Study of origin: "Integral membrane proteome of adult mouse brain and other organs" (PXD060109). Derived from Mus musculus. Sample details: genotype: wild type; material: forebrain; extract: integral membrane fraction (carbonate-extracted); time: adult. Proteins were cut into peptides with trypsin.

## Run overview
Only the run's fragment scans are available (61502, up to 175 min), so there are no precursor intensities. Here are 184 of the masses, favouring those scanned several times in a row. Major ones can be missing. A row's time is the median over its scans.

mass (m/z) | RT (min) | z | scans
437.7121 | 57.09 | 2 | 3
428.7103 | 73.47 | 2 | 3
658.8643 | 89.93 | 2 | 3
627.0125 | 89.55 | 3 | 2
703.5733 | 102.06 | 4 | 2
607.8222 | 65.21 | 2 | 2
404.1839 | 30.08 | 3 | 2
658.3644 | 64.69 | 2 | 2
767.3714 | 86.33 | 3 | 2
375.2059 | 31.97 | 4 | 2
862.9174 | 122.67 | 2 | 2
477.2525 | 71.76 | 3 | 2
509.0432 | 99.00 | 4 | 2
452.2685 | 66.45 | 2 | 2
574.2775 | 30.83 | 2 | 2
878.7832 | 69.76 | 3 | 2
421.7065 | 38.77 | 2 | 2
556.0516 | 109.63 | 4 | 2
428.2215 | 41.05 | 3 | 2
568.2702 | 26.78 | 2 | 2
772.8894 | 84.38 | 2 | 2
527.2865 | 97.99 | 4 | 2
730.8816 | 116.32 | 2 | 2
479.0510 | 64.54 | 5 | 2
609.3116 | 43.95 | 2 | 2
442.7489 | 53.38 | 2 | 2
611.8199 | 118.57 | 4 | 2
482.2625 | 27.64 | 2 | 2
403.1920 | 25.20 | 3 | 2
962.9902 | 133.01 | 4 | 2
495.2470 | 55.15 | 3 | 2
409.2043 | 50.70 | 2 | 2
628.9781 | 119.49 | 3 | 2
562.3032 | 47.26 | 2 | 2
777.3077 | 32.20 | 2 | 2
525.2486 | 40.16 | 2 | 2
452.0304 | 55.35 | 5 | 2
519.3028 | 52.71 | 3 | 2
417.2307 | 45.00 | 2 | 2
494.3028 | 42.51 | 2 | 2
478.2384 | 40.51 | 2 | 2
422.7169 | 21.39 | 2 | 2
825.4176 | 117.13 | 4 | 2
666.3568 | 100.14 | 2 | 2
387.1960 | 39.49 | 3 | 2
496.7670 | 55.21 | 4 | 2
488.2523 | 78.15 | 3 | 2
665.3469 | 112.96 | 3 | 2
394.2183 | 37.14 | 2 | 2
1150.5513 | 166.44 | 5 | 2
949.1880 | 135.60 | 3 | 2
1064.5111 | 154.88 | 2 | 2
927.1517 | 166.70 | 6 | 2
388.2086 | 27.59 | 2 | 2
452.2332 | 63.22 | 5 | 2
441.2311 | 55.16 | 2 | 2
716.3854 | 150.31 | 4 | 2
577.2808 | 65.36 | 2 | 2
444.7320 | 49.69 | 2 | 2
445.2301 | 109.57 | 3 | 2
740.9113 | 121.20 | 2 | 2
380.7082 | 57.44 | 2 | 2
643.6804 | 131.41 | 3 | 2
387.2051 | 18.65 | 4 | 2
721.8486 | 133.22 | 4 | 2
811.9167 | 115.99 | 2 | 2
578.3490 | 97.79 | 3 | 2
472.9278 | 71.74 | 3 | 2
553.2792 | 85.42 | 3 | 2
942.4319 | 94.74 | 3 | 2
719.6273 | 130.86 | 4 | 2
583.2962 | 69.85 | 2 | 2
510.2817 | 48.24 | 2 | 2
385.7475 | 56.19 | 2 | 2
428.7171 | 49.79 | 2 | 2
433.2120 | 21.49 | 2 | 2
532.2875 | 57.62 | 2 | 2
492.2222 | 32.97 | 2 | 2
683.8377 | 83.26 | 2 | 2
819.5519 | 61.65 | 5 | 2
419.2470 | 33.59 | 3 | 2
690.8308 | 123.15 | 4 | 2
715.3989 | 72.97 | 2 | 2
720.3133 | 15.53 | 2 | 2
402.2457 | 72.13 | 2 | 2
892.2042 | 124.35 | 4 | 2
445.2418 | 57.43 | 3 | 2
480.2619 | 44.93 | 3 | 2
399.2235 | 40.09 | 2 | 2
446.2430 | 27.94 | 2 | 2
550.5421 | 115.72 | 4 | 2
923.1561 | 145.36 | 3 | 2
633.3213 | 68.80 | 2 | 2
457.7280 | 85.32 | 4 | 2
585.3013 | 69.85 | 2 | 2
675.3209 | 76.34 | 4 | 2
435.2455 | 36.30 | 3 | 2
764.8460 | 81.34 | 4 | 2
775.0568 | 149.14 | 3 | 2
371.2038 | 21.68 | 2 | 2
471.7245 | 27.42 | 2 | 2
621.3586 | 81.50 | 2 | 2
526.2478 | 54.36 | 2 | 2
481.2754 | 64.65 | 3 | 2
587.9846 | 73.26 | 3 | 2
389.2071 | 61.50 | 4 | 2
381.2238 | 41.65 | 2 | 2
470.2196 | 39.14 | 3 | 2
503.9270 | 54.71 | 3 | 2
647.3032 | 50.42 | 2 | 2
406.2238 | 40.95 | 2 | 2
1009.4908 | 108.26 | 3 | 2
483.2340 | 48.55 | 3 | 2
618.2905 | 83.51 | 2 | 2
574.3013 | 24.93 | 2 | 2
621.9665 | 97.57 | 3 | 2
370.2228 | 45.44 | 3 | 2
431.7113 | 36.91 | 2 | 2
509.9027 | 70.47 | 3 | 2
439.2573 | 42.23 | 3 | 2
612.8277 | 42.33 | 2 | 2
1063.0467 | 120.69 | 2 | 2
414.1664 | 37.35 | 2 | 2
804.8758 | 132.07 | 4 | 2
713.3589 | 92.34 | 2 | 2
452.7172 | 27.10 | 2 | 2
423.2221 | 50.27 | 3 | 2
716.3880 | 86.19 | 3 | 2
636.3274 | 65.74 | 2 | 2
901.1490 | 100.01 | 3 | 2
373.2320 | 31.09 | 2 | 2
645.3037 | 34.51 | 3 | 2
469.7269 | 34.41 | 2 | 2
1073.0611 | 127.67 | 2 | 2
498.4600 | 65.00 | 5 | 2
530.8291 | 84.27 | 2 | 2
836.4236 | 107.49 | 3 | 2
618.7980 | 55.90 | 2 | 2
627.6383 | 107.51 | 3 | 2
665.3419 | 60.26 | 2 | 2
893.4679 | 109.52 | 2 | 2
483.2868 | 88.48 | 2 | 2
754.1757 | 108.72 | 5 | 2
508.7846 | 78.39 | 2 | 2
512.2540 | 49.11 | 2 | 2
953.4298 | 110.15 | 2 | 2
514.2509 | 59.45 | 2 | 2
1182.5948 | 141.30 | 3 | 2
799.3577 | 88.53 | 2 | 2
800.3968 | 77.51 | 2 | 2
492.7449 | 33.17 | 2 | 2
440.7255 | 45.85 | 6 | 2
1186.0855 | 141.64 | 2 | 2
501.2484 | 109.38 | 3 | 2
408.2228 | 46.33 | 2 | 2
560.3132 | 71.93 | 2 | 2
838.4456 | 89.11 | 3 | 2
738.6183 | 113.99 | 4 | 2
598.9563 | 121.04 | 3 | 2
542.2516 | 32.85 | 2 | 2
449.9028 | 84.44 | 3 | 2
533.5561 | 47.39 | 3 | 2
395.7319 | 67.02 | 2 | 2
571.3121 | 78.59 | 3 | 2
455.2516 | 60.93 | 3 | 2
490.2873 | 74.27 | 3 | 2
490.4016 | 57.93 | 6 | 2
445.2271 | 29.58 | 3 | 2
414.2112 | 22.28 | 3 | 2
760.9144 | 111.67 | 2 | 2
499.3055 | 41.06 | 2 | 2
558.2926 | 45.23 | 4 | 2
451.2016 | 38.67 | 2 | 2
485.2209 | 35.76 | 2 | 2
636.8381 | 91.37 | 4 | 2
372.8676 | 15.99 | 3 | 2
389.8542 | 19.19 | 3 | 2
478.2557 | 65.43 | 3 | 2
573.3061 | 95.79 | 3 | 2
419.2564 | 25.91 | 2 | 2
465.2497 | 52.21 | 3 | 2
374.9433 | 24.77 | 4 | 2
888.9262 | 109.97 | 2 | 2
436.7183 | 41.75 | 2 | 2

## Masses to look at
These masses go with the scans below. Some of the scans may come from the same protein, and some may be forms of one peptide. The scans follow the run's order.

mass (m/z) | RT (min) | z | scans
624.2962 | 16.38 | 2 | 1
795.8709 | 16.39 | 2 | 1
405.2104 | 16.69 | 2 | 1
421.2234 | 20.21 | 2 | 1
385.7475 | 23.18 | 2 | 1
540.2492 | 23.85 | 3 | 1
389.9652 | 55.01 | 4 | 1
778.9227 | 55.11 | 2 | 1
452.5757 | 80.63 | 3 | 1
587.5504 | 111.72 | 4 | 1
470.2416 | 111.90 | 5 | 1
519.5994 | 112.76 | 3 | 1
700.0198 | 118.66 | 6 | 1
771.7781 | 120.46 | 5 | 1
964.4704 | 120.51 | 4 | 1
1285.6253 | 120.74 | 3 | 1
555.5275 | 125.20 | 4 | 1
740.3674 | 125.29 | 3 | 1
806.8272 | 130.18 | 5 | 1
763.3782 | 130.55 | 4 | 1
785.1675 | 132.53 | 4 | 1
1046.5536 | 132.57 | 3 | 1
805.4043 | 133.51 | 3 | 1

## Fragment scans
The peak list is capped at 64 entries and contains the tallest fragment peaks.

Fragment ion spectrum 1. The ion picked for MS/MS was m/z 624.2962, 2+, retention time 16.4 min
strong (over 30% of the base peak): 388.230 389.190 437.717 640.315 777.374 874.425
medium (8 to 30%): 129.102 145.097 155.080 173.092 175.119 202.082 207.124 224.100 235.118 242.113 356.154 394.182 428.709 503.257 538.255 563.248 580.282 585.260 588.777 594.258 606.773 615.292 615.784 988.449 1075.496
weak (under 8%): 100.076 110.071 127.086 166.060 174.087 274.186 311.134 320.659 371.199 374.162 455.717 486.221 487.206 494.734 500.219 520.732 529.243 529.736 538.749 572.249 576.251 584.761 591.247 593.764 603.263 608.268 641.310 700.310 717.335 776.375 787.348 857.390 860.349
Proposed sequence: ATSNPHHDNVR, 0.99
Peak identities: {"immonium H": 110.071, "a2": 145.097, "b2-H2O": 155.080, "b2": 173.092, "int(SN-CO)": 174.087, "y1": 175.119, "int(SN)": 202.082, "int(PH-CO)": 207.124, "int(PH)": 235.118, "b3-H2O": 242.113, "y2": 274.186, "y5²⁺": 320.659, "b4-H2O": 356.154, "y3-NH3": 371.199, "b4": 374.162, "y3": 388.230, "y6²⁺": 389.190, "y7-H2O²⁺": 428.709, "y7²⁺": 437.717, "int(NPHH)": 486.221, "int(PHHD)": 487.206, "y8²⁺": 494.734, "y4": 503.257, "y9-H2O²⁺": 529.243, "y9-NH3²⁺": 529.736, "y9²⁺": 538.255, "y10²⁺": 588.777, "b6-NH3": 591.247, "precursor-H2O²⁺": 615.292, "precursor-NH3²⁺": 615.784, "y5": 640.315, "int(PHHDNV)": 700.310, "y6": 777.374, "y7-NH3": 857.390, "y7": 874.425, "y9": 1075.496}

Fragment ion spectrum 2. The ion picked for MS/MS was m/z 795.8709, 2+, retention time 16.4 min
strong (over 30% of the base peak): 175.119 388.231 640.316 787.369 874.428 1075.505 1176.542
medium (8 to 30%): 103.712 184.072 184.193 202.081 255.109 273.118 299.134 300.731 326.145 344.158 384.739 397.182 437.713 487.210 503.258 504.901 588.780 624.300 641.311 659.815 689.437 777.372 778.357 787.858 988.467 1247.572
Relative to scan 1, the neutral mass is about 343.15 Da heavier. Recurring here: that scan's y1, y3, y4, y5, y6, y7, y9 and y10²⁺.
Proposed sequence: GGSAAATSNPHHDNVR, 0.99
Peak identities: {"y1": 175.119, "b3-H2O": 184.072, "b3": 202.081, "b4-H2O": 255.109, "b4": 273.118, "int(SNP)": 299.134, "b5-H2O": 326.145, "b5": 344.158, "y3": 388.231, "b6-H2O": 397.182, "y4": 503.258, "y10²⁺": 588.780, "y11²⁺": 624.300, "y5": 640.316, "y12²⁺": 659.815, "y6": 777.372, "precursor-NH3²⁺": 787.369, "y7": 874.428, "y8": 988.467, "y9": 1075.505, "y10": 1176.542, "y11": 1247.572}

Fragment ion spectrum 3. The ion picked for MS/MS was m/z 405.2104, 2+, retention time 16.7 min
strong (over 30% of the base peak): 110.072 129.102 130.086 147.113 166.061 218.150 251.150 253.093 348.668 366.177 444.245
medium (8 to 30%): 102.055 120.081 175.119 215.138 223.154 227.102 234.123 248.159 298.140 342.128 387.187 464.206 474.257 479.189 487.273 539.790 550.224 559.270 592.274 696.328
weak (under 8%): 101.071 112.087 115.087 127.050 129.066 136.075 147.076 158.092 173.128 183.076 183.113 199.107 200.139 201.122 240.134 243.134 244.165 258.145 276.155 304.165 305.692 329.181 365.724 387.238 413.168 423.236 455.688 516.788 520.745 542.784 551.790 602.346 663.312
Proposed sequence: IHDPEAK, 0.99
Peak identities: {"immonium E": 102.055, "immonium H": 110.072, "y1-H2O": 129.102, "y1-NH3": 130.086, "y1": 147.113, "int(PE-CO)": 199.107, "y2-H2O": 200.139, "y2-NH3": 201.122, "y2": 218.150, "a2": 223.154, "int(PE)": 227.102, "b2": 251.150, "int(HD)": 253.093, "int(PEA)": 298.140, "y3-H2O": 329.181, "int(DPE)": 342.128, "y6²⁺": 348.668, "b3": 366.177, "int(DPEA)": 413.168, "y4": 444.245, "int(HDPE)": 479.189, "y5": 559.270, "b5": 592.274, "b6": 663.312, "y6": 696.328}

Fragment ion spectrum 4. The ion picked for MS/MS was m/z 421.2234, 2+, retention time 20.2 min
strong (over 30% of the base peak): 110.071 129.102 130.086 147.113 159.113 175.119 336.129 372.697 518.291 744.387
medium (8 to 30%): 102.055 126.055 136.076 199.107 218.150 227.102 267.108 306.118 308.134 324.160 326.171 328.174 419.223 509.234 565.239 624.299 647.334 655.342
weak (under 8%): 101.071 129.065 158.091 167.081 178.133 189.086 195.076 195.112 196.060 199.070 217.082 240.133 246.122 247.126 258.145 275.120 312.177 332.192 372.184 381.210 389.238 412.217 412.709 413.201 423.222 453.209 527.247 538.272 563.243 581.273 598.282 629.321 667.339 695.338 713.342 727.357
Proposed sequence: PPEVSNAK, 0.99
Peak identities: {"immonium E": 102.055, "y1-H2O": 129.102, "y1-NH3": 130.086, "y1": 147.113, "b2": 195.112, "int(PE-CO)": 199.107, "y2": 218.150, "int(PE)": 227.102, "b3": 324.160, "int(PEV)": 326.171, "y3": 332.192, "int(VSNA)": 372.184, "y7²⁺": 372.697, "precursor-H2O²⁺": 412.217, "precursor-NH3²⁺": 412.709, "int(PEVS)": 413.201, "y4": 419.223, "b4": 423.222, "y5": 518.291, "int(PEVSN)": 527.247, "int(PEVSNA)": 598.282, "b6": 624.299, "y6-H2O": 629.321, "y6": 647.334, "a7": 667.339, "b7": 695.338, "y7-NH3": 727.357, "y7": 744.387}

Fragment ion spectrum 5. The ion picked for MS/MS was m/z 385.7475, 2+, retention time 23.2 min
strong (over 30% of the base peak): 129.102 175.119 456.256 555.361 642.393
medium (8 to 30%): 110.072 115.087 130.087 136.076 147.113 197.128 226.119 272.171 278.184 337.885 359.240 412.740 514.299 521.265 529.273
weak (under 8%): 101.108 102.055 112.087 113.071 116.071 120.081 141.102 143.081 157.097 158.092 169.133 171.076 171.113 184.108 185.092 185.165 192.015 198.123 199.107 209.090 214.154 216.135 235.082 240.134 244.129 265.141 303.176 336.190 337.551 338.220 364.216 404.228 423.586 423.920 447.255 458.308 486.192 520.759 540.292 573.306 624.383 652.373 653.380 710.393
Proposed sequence: KSPVLAR, 0.99
Peak identities: {"a1": 101.108, "immonium R-NH3": 112.087, "y1-NH3": 158.092, "y1": 175.119, "b2-H2O": 198.123, "b2-NH3": 199.107, "b2": 216.135, "y5²⁺": 278.184, "y3": 359.240, "y4": 458.308, "y5": 555.361, "y6-H2O": 624.383, "y6": 642.393}

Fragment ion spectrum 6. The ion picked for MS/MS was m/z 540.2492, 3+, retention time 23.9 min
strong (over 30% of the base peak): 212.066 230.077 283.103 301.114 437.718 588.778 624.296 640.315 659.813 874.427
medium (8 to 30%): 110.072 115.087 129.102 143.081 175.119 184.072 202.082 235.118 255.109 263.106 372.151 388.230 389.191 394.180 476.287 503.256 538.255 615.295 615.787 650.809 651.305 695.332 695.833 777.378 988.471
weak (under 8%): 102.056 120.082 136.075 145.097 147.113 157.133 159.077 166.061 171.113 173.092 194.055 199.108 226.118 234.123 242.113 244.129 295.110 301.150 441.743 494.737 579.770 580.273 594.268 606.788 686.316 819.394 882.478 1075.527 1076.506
Relative to scan 2, the neutral mass is about 28.00 Da heavier. The peaks in common include scan 2's y4, y5, y6, y7, y8, y10²⁺, y11²⁺ and y12²⁺. Moved by the same mass: that scan's b3 to 230.077, b4 to 301.114, b5 to 372.151.
Proposed sequence: [+27.9949]-GGSAAATSNPHHDNVR, 0.90
Peak identities: {"immonium H": 110.072, "int(AA-CO)": 115.087, "int(AA)": 143.081, "int(AT-CO)": 145.097, "int(SA)": 159.077, "int(AT)": 173.092, "y1": 175.119, "a3": 202.082, "b3-H2O": 212.066, "int(AAT-H2O)": 226.118, "b3": 230.077, "int(PH)": 235.118, "int(AAT)": 244.129, "b4-H2O": 283.103, "b4": 301.114, "int(SAAA)": 301.150, "b5": 372.151, "y3": 388.230, "y6²⁺": 389.191, "y7²⁺": 437.718, "y8²⁺": 494.737, "y4": 503.256, "y9²⁺": 538.255, "y10-H2O²⁺": 579.770, "y10-H2O²⁺ iso1": 580.273, "y10²⁺": 588.778, "y11-H2O²⁺": 615.295, "y11-NH3²⁺": 615.787, "y11²⁺": 624.296, "y5": 640.315, "y12-H2O²⁺": 650.809, "y12-NH3²⁺": 651.305, "y12²⁺": 659.813, "y13²⁺": 695.332, "y13²⁺ iso1": 695.833, "y6": 777.378, "y7": 874.427, "y8": 988.471}

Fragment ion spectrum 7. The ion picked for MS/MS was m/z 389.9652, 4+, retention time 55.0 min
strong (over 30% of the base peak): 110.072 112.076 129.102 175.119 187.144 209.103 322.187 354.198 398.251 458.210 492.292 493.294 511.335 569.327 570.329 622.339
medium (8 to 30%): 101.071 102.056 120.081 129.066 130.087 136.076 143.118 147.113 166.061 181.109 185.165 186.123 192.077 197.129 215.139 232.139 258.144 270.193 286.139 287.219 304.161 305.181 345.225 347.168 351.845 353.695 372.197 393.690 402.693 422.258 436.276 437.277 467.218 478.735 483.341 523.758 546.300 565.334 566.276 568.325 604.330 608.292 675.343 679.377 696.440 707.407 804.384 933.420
Proposed sequence: RLQLLEEENKER, 0.99
Peak identities: {"immonium Q": 101.071, "immonium E": 102.056, "y1": 175.119, "b2": 270.193, "y2": 304.161, "y6-H2O²⁺": 393.690, "b3": 398.251, "y6²⁺": 402.693, "y7-H2O²⁺": 458.210, "y7²⁺": 467.218, "a4": 483.341, "b4": 511.335, "y8²⁺": 523.758, "y4": 546.300, "y5": 675.343, "y6": 804.384, "y7": 933.420}

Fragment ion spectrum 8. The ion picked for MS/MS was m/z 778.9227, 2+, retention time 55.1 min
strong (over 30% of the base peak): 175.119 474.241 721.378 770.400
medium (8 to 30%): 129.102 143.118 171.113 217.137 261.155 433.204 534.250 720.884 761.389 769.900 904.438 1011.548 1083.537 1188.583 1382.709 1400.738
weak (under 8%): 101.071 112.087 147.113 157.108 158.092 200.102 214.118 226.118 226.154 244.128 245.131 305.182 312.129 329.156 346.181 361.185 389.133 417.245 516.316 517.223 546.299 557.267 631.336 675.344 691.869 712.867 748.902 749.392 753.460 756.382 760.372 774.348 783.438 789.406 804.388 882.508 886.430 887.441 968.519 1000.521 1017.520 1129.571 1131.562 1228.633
The same neutral mass as scan 7, in a different charge state and at about the same time. The peaks in common include scan 7's y1, y4, y5 and y6.
Proposed sequence: RLQLLEEENKER, 0.90
Peak identities: {"immonium Q": 101.071, "immonium R-NH3": 112.087, "y1-H2O": 157.108, "y1-NH3": 158.092, "y1": 175.119, "y4": 546.299, "y5": 675.344, "b11²⁺": 691.869, "b6": 753.460, "precursor-NH3²⁺": 770.400, "y6": 804.388, "b7": 882.508, "b8": 1011.548, "b11": 1382.709, "y11": 1400.738}

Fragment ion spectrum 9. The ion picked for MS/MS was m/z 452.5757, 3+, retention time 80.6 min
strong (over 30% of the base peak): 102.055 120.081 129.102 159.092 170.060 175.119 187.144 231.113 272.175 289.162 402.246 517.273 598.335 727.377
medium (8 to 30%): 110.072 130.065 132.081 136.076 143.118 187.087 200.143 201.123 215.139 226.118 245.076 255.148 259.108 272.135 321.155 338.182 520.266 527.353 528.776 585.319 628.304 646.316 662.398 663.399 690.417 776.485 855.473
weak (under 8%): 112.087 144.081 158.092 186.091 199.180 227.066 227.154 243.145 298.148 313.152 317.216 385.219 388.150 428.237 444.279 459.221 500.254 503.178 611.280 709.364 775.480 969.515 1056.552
Proposed sequence: WISNKEFIYR, 0.99
Peak identities: {"immonium E": 102.055, "immonium R-NH3": 112.087, "immonium F": 120.081, "immonium Y": 136.076, "y1-NH3": 158.092, "immonium W": 159.092, "y1": 175.119, "a2": 272.175, "y2-NH3": 321.155, "y2": 338.182, "y6²⁺": 428.237, "int(SNKE)": 459.221, "y8-NH3²⁺": 520.266, "y8²⁺": 528.776, "y9²⁺": 585.319, "y4": 598.335, "y5-H2O": 709.364, "y5": 727.377, "y6": 855.473, "y7": 969.515, "y8": 1056.552}

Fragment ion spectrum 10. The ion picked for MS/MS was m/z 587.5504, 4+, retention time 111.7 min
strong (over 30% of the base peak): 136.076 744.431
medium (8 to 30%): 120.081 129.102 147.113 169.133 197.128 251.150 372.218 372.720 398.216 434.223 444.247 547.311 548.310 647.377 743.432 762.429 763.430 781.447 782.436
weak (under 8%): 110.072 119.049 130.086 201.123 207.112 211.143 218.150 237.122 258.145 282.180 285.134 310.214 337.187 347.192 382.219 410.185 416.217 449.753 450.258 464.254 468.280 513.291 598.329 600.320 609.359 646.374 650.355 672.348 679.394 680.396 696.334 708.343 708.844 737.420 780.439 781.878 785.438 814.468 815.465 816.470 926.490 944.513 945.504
Relative to scan 3, the neutral mass is about 1537.77 Da heavier. Shared peaks include that scan's y1, y2, y4 and y6.
Proposed sequence: KVTVEDLFSEDFKIHDPEAK, 0.90
Peak identities: {"immonium H": 110.072, "immonium F": 120.081, "y1-H2O": 129.102, "y1-NH3": 130.086, "y1": 147.113, "y2-NH3": 201.123, "b2-NH3": 211.143, "y2": 218.150, "y3": 347.192, "y4": 444.247, "b6": 672.348, "y6": 696.334, "y12²⁺": 708.343, "y12²⁺ iso1": 708.844, "y13²⁺": 781.878, "b7": 785.438}
Apparently also in the isolation window: IHFPLATYAPVISAEK, charge 3, m/z 586.33; its peaks: b2 251.150, b3 398.216, y4 434.223, y5 547.311, y6 646.374, b6 679.394, y7 743.432, b7 780.439, y8 814.468

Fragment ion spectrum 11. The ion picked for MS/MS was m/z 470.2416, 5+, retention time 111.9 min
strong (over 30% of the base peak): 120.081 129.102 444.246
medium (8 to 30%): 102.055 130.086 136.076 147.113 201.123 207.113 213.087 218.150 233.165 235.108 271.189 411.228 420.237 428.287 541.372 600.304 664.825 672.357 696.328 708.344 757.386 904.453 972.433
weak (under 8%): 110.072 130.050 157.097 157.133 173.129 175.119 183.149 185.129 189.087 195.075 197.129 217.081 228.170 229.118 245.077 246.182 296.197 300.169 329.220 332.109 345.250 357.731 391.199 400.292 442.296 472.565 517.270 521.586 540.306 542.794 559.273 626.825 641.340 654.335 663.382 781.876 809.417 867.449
Same neutral mass as scan 10, at another charge and at about the same time. Shared peaks include that scan's b6, y1, y2, y4, y6, y12²⁺ and y13²⁺.
Proposed sequence: KVTVEDLFSEDFKIHDPEAK, 0.99
Peak identities: {"immonium E": 102.055, "immonium H": 110.072, "immonium F": 120.081, "y1-H2O": 129.102, "y1-NH3": 130.086, "y1": 147.113, "int(SE-CO)": 189.087, "y2-NH3": 201.123, "int(FS-CO)": 207.113, "int(DP)": 213.087, "int(SE)": 217.081, "y2": 218.150, "b2": 228.170, "int(VE)": 229.118, "int(FS)": 235.108, "int(ED)": 245.077, "b3": 329.220, "int(SED)": 332.109, "int(DFK)": 391.199, "a4": 400.292, "b4": 428.287, "y4": 444.246, "y12³⁺": 472.565, "y13³⁺": 521.586, "b5-NH3": 540.306, "y9²⁺": 542.794, "y5": 559.273, "y10²⁺": 600.304, "y11²⁺": 664.825, "b6": 672.357, "y6": 696.328, "y12²⁺": 708.344, "y13²⁺": 781.876, "y7": 809.417}

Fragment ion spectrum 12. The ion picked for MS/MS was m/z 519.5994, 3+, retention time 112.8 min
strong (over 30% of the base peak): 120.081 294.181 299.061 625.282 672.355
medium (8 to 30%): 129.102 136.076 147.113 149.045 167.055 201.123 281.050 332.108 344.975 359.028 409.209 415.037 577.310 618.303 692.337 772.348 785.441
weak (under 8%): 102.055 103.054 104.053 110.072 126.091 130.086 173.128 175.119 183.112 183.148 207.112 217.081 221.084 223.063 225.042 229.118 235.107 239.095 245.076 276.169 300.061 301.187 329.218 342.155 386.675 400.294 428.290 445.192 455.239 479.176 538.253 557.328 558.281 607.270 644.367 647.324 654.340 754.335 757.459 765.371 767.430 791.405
Against scan 11, the neutral mass is about 790.40 Da lighter. Shared peaks include that scan's b3, b4, b6 and y1. Shifted by that mass, divided by the ion's charge: that scan's y13²⁺ to 386.675 (y6²⁺ here).
Proposed sequence: KVTVEDLFSEDFK, 0.99
Peak identities: {"immonium E": 102.055, "immonium F": 120.081, "y1-H2O": 129.102, "y1-NH3": 130.086, "y1": 147.113, "int(VT-CO)": 173.128, "int(VT-H2O)": 183.112, "int(VT)": 201.123, "int(FS-CO)": 207.112, "int(SE)": 217.081, "int(VE)": 229.118, "int(FS)": 235.107, "int(ED)": 245.076, "y2-H2O": 276.169, "y2": 294.181, "b3": 329.218, "int(SED)": 332.108, "y6²⁺": 386.675, "a4": 400.294, "y3": 409.209, "b4": 428.290, "int(TVED)": 445.192, "int(FSED)": 479.176, "y4": 538.253, "b5": 557.328, "y5-H2O": 607.270, "y5": 625.282, "b6-H2O": 654.340, "b6": 672.355, "y6-H2O": 754.335, "b7-H2O": 767.430, "y6": 772.348, "b7": 785.441}

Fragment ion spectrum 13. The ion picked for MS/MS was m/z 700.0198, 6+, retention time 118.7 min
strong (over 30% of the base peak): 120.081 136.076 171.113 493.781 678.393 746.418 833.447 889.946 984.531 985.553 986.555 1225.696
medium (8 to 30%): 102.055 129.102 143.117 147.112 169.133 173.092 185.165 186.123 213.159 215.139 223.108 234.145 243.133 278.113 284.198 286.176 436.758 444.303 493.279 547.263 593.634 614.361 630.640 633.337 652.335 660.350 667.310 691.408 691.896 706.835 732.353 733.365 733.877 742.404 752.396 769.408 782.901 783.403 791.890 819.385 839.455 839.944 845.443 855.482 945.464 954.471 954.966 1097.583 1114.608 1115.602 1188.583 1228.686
Proposed sequence: AIRYEISPDKEYVLFSYNVEPVYQHSHTGYYVLSK, 0.90
Peak identities: {"immonium E": 102.055, "immonium F": 120.081, "y1-H2O": 129.102, "immonium Y": 136.076, "y1": 147.112, "y4-NH3²⁺": 215.139, "y2": 234.145, "y15³⁺": 593.634, "b5": 633.337, "int(PDKEYV)": 732.353, "b12²⁺": 733.365, "b6": 746.418, "b13²⁺": 782.901, "b13²⁺ iso1": 783.403, "y13²⁺": 791.890, "b7": 833.447, "b14²⁺": 839.455, "y15²⁺": 889.946, "y16-H2O²⁺": 945.464, "y16²⁺": 954.471, "y16²⁺ iso1": 954.966}

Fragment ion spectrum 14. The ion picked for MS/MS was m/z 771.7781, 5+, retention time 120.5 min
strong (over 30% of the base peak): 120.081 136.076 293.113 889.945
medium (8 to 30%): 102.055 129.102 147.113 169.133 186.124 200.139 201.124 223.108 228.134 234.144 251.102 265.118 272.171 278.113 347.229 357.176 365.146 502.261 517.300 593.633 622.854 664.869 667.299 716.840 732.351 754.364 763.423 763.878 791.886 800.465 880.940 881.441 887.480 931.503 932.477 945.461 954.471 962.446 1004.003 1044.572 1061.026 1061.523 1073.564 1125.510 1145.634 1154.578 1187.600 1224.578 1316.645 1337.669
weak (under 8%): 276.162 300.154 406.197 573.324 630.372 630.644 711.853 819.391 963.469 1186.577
Compared with scan 13, this peptide measures about 340.22 Da lighter. Recurring here: scan 13's y1, y2, y13²⁺, y15²⁺, y15³⁺ and y16²⁺. Shifted by that mass: that scan's b5 to 293.113 (b2 here), b6 to 406.197 (b3 here).
Proposed sequence: YEISPDKEYVLFSYNVEPVYQHSHTGYYVLSK, 0.90
Peak identities: {"immonium E": 102.055, "immonium F": 120.081, "y1-H2O": 129.102, "immonium Y": 136.076, "y1": 147.113, "int(IS)": 201.124, "int(SY-CO)": 223.108, "y2": 234.144, "int(SY)": 251.102, "a2": 265.118, "int(YN)": 278.113, "b2": 293.113, "y3": 347.229, "int(SYN)": 365.146, "b3": 406.197, "y15³⁺": 593.633, "int(PDKEYV)": 732.351, "y13²⁺": 791.886, "y15-H2O²⁺": 880.940, "y15-NH3²⁺": 881.441, "y15²⁺": 889.945, "y16-H2O²⁺": 945.461, "y16²⁺": 954.471, "b8": 962.446, "y17²⁺": 1004.003, "y18²⁺": 1061.026, "y18²⁺ iso1": 1061.523, "b9": 1125.510, "y10": 1154.578, "b10": 1224.578, "b11": 1337.669}

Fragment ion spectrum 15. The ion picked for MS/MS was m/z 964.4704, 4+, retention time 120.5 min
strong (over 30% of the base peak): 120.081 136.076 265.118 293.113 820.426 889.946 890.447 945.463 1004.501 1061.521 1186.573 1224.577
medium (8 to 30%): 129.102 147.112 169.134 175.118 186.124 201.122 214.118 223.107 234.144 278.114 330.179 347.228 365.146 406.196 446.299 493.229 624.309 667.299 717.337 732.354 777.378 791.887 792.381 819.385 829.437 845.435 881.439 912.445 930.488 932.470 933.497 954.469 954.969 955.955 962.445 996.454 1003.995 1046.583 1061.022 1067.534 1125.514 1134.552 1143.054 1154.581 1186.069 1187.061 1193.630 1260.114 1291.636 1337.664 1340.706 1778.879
Same neutral mass as scan 14, at another charge and at about the same time. The peaks in common include scan 14's y2, y3, y10, y13²⁺, y15²⁺, y16²⁺, y17²⁺ and y18²⁺.
Proposed sequence: YEISPDKEYVLFSYNVEPVYQHSHTGYYVLSK, 0.99
Peak identities: {"immonium F": 120.081, "y1-H2O": 129.102, "immonium Y": 136.076, "y1": 147.112, "int(NV-CO)": 186.124, "int(IS)": 201.122, "int(NV)": 214.118, "y2": 234.144, "a2": 265.118, "int(YN)": 278.114, "b2": 293.113, "y3": 347.228, "int(SYN)": 365.146, "b3": 406.196, "y4": 446.299, "b4": 493.229, "int(PDKEYV)": 732.354, "b13-H2O²⁺": 777.378, "y13²⁺": 791.887, "y7": 829.437, "y15-NH3²⁺": 881.439, "y15²⁺": 889.946, "y15²⁺ iso1": 890.447, "y8": 930.488, "y16-H2O²⁺": 945.463, "y16²⁺": 954.469, "y16²⁺ iso1": 954.969, "b8": 962.445, "y17²⁺": 1003.995, "y17²⁺ iso1": 1004.501, "y18²⁺": 1061.022, "y18²⁺ iso1": 1061.521, "b9": 1125.514, "y10": 1154.581, "y20²⁺": 1186.069, "b10": 1224.577, "y11": 1291.636, "b11": 1337.664, "y15": 1778.879}
Apparently also in the isolation window: LAM[+15.9949]QEFM[+15.9949]ILPVGASSFR, charge 2, m/z 964.98; its peaks: y1 175.118, y6 624.309, y8 820.426, b8 996.454, y11 1193.630, y12 1340.706

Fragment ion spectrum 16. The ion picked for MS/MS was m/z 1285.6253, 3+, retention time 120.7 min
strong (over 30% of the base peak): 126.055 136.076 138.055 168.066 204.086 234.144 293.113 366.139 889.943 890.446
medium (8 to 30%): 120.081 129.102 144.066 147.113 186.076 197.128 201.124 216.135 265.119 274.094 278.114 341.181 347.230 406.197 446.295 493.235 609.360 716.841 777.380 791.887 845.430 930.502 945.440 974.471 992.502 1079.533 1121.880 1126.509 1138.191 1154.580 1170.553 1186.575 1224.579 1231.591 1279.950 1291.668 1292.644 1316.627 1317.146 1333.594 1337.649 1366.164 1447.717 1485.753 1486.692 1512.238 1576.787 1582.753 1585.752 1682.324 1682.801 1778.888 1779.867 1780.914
Same neutral mass as scan 14, at another charge and at about the same time. The peaks in common include that scan's b10, b11, y1, y2, y3, y10, y13²⁺ and y15²⁺.
Proposed sequence: YEISPDKEYVLFSYNVEPVYQHSHTGYYVLSK, 0.99
Peak identities: {"immonium F": 120.081, "y1-H2O": 129.102, "immonium Y": 136.076, "y1": 147.113, "y2-H2O": 216.135, "y2": 234.144, "a2": 265.119, "b2": 293.113, "int(PDK)": 341.181, "y3": 347.230, "b3": 406.197, "y4": 446.295, "b4": 493.235, "y5": 609.360, "b13-H2O²⁺": 777.380, "y13²⁺": 791.887, "y15²⁺": 889.943, "y15²⁺ iso1": 890.446, "y8": 930.502, "b16²⁺": 974.471, "y10": 1154.580, "b10": 1224.579, "precursor-NH3³⁺": 1279.950, "y11": 1291.668, "b11": 1337.649, "y13": 1582.753, "y15": 1778.888}

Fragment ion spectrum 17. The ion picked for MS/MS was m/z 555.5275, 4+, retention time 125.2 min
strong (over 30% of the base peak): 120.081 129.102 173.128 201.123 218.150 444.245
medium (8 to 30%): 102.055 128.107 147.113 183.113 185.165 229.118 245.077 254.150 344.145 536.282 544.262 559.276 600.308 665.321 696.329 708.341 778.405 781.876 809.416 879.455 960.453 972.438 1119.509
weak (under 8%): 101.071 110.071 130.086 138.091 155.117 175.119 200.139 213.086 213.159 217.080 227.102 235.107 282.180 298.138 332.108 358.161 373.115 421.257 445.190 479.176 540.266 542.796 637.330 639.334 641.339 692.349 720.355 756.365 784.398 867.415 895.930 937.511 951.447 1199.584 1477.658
Relative to scan 11, this peptide measures about 128.09 Da lighter. The peaks in common include that scan's y4, y5, y6, y7, y9²⁺, y10²⁺, y12²⁺ and y13²⁺. Moved by the same mass: scan 11's b3 to 201.123 (b2 here), b6 to 544.262 (b5 here).
Proposed sequence: VTVEDLFSEDFKIHDPEAK, 0.99
Peak identities: {"immonium E": 102.055, "immonium H": 110.071, "immonium F": 120.081, "y1-H2O": 129.102, "y1-NH3": 130.086, "y1": 147.113, "a2": 173.128, "b2-H2O": 183.113, "y2-H2O": 200.139, "b2": 201.123, "int(DP)": 213.086, "int(SE)": 217.080, "y2": 218.150, "int(PE)": 227.102, "int(VE)": 229.118, "int(FS)": 235.107, "int(ED)": 245.077, "b3-H2O": 282.180, "int(PEA)": 298.138, "int(SED)": 332.108, "int(VED)": 344.145, "int(EDL)": 358.161, "y4": 444.245, "int(TVED)": 445.190, "int(FSED)": 479.176, "y9²⁺": 542.796, "b5": 544.262, "y5": 559.276, "y10²⁺": 600.308, "b6-H2O": 639.334, "y6": 696.329, "y12²⁺": 708.341, "y13²⁺": 781.876, "y7": 809.416, "y15²⁺": 895.930, "y8": 937.511, "y16-H2O²⁺": 951.447, "y16²⁺": 960.453}

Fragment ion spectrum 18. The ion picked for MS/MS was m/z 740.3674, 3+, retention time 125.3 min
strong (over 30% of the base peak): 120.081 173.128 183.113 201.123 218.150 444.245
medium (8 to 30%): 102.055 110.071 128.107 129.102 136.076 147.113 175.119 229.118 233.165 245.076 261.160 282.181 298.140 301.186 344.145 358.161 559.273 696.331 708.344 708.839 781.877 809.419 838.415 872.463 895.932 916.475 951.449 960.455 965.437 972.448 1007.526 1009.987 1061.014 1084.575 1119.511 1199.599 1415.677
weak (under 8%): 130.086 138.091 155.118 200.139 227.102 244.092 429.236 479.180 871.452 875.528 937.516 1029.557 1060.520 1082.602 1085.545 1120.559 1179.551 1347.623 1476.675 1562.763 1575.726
The same neutral mass as scan 17, at another charge and at about the same time. Recurring here: that scan's y5, y6, y7, y8, y12²⁺, y13²⁺, y15²⁺ and y16²⁺.
Proposed sequence: VTVEDLFSEDFKIHDPEAK, 0.99
Peak identities: {"immonium E": 102.055, "immonium H": 110.071, "immonium F": 120.081, "y1-H2O": 129.102, "y1-NH3": 130.086, "y1": 147.113, "a2": 173.128, "b2-H2O": 183.113, "y2-H2O": 200.139, "b2": 201.123, "y2": 218.150, "int(PE)": 227.102, "int(VE)": 229.118, "int(LF-CO)": 233.165, "int(ED)": 245.076, "int(LF)": 261.160, "b3-H2O": 282.181, "int(PEA)": 298.140, "int(VED)": 344.145, "int(EDL)": 358.161, "b4": 429.236, "y4": 444.245, "int(FSED)": 479.180, "y5": 559.273, "y6": 696.331, "y12²⁺": 708.344, "y12²⁺ iso1": 708.839, "y13²⁺": 781.877, "y7": 809.419, "y14²⁺": 838.415, "y15²⁺": 895.932, "y8": 937.516, "y16-H2O²⁺": 951.449, "y16²⁺": 960.455, "y17²⁺": 1009.987, "y18²⁺": 1060.520, "y18²⁺ iso1": 1061.014, "y9": 1084.575, "y10": 1199.599, "y12": 1415.677, "y13": 1562.763}

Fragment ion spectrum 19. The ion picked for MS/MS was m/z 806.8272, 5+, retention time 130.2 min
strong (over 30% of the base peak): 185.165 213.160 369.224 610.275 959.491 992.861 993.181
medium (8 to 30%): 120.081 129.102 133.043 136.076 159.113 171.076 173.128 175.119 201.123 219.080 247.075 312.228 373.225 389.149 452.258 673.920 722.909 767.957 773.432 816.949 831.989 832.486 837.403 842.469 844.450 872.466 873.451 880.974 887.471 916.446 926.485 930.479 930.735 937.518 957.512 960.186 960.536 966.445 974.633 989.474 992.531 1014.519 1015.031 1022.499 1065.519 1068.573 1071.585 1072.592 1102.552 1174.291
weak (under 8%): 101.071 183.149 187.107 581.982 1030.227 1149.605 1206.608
Proposed sequence: IVVTGNNEDISFSRPADLDLIQSTPFKPLALKT[+79.9663]PPR, 0.85
Peak identities: {"immonium Q": 101.071, "immonium F": 120.081, "int(VT-CO)": 173.128, "y1": 175.119, "a2": 185.165, "int(VT)": 201.123, "b2": 213.160, "b3": 312.228, "y3": 369.224, "int(PFK)": 373.225, "y4-H3PO4": 452.258, "y12-H3PO4²⁺": 673.920, "y12²⁺": 722.909, "y14-H3PO4²⁺": 767.957, "y13²⁺": 773.432, "y14²⁺": 816.949, "y15-H3PO4²⁺": 831.989, "y15-H3PO4²⁺ iso1": 832.486, "y7-H2O": 844.450, "y15-NH3²⁺": 872.466, "y15²⁺": 880.974, "y16²⁺": 937.518, "y26³⁺": 992.531, "y26³⁺ iso1": 992.861, "b19²⁺": 1022.499, "y27³⁺": 1030.227, "y28³⁺": 1068.573, "y9": 1072.592, "y30³⁺": 1149.605, "y32³⁺": 1206.608}

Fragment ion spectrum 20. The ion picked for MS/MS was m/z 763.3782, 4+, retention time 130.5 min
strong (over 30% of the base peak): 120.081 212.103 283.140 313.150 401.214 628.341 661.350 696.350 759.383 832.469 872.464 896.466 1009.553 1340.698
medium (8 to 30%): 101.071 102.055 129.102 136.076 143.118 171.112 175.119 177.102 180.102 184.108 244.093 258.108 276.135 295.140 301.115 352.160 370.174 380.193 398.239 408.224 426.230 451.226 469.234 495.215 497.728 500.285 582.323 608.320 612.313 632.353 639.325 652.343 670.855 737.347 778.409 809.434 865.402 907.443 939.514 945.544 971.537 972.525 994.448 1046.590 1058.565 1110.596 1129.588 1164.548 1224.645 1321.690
Proposed sequence: VAPPNADLEQEFQDGVPNASVIMQVPER, 0.99
Peak identities: {"immonium Q": 101.071, "immonium E": 102.055, "immonium F": 120.081, "a2": 143.118, "b2": 171.112, "y1": 175.119, "int(PNA)": 283.140, "int(NAD)": 301.115, "int(PNAS)": 370.174, "y6²⁺": 380.193, "y3": 401.214, "y4": 500.285, "int(PNASVI)": 582.323, "y5": 628.341, "y12²⁺": 670.855, "y6": 759.383, "b8": 778.409, "y7": 872.464, "b9": 907.443, "y8": 971.537, "y9": 1058.565, "b11": 1164.548, "y12": 1340.698}

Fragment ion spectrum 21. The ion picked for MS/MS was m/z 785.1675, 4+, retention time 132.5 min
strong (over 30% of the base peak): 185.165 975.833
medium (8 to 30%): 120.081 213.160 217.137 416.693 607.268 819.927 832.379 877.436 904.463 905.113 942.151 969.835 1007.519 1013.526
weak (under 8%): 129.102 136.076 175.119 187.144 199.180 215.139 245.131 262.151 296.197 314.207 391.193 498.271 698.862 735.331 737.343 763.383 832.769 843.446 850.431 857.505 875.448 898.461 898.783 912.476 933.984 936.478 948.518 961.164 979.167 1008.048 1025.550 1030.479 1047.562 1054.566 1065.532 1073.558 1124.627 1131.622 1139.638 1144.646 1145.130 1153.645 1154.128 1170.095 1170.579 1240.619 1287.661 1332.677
Proposed sequence: VLTLSERPLDFLDLERPLPTPQSEESR, 0.99
Peak identities: {"immonium F": 120.081, "y1": 175.119, "a2": 185.165, "int(LT-CO)": 187.144, "b2": 213.160, "int(LT)": 215.139, "y2": 262.151, "b3-H2O": 296.197, "b3": 314.207, "y3": 391.193, "y7²⁺": 416.693, "y5": 607.268, "y12²⁺": 698.862, "y6": 735.331, "y13²⁺": 763.383, "y14²⁺": 819.927, "y7": 832.379, "y22³⁺": 875.448, "y15²⁺": 877.436, "y23³⁺": 904.463, "y16²⁺": 933.984, "y24³⁺": 942.151, "y25³⁺": 975.833, "y17²⁺": 1007.519, "y26³⁺": 1013.526, "y9": 1030.479, "b10": 1124.627, "b20-H2O²⁺": 1144.646, "b20-NH3²⁺": 1145.130, "b20²⁺": 1153.645, "y20²⁺": 1170.095, "y11": 1240.619}

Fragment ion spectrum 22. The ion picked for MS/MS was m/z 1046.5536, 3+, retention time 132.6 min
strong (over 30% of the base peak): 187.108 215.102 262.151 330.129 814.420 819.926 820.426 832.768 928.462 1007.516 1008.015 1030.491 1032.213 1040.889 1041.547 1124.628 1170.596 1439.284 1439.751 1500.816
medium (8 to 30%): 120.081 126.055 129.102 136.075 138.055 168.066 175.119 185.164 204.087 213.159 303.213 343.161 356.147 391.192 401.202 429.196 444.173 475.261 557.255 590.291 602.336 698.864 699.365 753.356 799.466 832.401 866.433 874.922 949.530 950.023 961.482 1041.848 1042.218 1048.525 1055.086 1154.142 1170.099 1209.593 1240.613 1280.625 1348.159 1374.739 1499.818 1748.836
Same neutral mass as scan 21, at another charge and at about the same time. The peaks in common include scan 21's y2, y3, y9, y11, y12²⁺, y14²⁺, y17²⁺ and y20²⁺.
Proposed sequence: VLTLSERPLDFLDLERPLPTPQSEESR, 0.90
Peak identities: {"immonium F": 120.081, "y1": 175.119, "a2": 185.164, "b2": 213.159, "y2": 262.151, "y3": 391.192, "y12²⁺": 698.864, "y12²⁺ iso1": 699.365, "b7": 799.466, "y14²⁺": 819.926, "y14²⁺ iso1": 820.426, "b16²⁺": 949.530, "b16²⁺ iso1": 950.023, "y17²⁺": 1007.516, "y17²⁺ iso1": 1008.015, "y9": 1030.491, "precursor-NH3³⁺": 1040.889, "b10": 1124.628, "y20²⁺": 1170.099, "y11": 1240.613, "b13": 1499.818, "b13 iso1": 1500.816}

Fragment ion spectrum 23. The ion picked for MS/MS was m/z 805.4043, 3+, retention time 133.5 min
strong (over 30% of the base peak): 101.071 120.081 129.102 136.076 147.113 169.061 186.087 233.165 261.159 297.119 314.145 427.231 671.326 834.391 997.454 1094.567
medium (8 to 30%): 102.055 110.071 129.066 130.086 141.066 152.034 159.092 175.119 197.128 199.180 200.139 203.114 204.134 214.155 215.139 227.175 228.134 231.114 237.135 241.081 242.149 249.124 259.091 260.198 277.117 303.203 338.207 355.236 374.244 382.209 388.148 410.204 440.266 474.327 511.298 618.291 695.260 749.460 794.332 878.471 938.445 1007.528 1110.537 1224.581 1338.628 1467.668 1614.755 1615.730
Proposed sequence: GQQLIFIFENNIYYC[+57.0215]AHVGK, 0.99
Peak identities: {"immonium Q": 101.071, "immonium E": 102.055, "immonium H": 110.071, "immonium F": 120.081, "y1-H2O": 129.102, "y1-NH3": 130.086, "immonium Y": 136.076, "y1": 147.113, "b2-NH3": 169.061, "b2": 186.087, "int(LI-CO)": 199.180, "int(NI-CO)": 200.139, "y2": 204.134, "int(QL-CO)": 214.155, "int(LI)": 227.175, "int(NI)": 228.134, "int(IF-CO)": 233.165, "int(HV)": 237.135, "int(QL)": 242.149, "int(FE-CO)": 249.124, "int(IF)": 261.159, "int(FE)": 277.117, "b3-NH3": 297.119, "y3": 303.203, "b3": 314.145, "int(QLI)": 355.236, "int(LIF)": 374.244, "b4-NH3": 410.204, "b4": 427.231, "y4": 440.266, "y5": 511.298, "y6": 671.326, "y7": 834.391, "y8": 997.454, "y9": 1110.537, "y10": 1224.581, "y11": 1338.628, "y12": 1467.668}

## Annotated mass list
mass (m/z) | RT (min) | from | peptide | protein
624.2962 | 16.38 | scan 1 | ATSNPHHDNVR | Mff
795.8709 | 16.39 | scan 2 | GGSAAATSNPHHDNVR | Mff
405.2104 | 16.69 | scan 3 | IHDPEAK | Dpp6
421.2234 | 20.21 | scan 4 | PPEVSNAK | Dpp6
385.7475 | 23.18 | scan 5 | KSPVLAR | Llgl1
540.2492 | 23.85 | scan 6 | [+27.9949]-GGSAAATSNPHHDNVR | Mff
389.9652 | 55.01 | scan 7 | RLQLLEEENKER | Mff
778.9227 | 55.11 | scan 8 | RLQLLEEENKER | Mff
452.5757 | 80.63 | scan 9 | WISNKEFIYR | Dpp6
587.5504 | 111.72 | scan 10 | KVTVEDLFSEDFKIHDPEAK | Dpp6
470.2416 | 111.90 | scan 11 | KVTVEDLFSEDFKIHDPEAK | Dpp6
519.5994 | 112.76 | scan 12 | KVTVEDLFSEDFK | Dpp6
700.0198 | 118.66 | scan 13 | AIRYEISPDKEYVLFSYNVEPVYQHSHTGYYVLSK | Dpp6
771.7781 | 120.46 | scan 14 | YEISPDKEYVLFSYNVEPVYQHSHTGYYVLSK | Dpp6
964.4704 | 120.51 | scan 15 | YEISPDKEYVLFSYNVEPVYQHSHTGYYVLSK | Dpp6
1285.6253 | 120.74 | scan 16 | YEISPDKEYVLFSYNVEPVYQHSHTGYYVLSK | Dpp6
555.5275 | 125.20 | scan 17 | VTVEDLFSEDFKIHDPEAK | Dpp6
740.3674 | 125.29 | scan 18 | VTVEDLFSEDFKIHDPEAK | Dpp6
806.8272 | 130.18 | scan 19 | IVVTGNNEDISFSRPADLDLIQSTPFKPLALKT[+79.9663]PPR | Mff
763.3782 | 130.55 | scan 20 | VAPPNADLEQEFQDGVPNASVIMQVPER | Mff
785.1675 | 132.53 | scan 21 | VLTLSERPLDFLDLERPLPTPQSEESR | Mff
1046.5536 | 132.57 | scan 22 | VLTLSERPLDFLDLERPLPTPQSEESR | Mff
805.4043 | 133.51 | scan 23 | GQQLIFIFENNIYYC[+57.0215]AHVGK | Dpp6

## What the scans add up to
- Scans 1, 2, 6, 7, 8, 19, 20, 21 and 22: 6 peptides of Mitochondrial fission factor (Mff, Q6PCP5). These scans cover residues 29-119, 205-220 and 255-266 of its 291 residues.
- Scans 3, 4, 9, 10, 11, 12, 13, 14, 15, 16, 17, 18 and 23: 9 peptides of A-type potassium channel modulatory protein DPP6 (Dpp6, Q9Z218). These scans cover residues 69-98, 128-162, 173-180 and 190-209 of its 804 residues.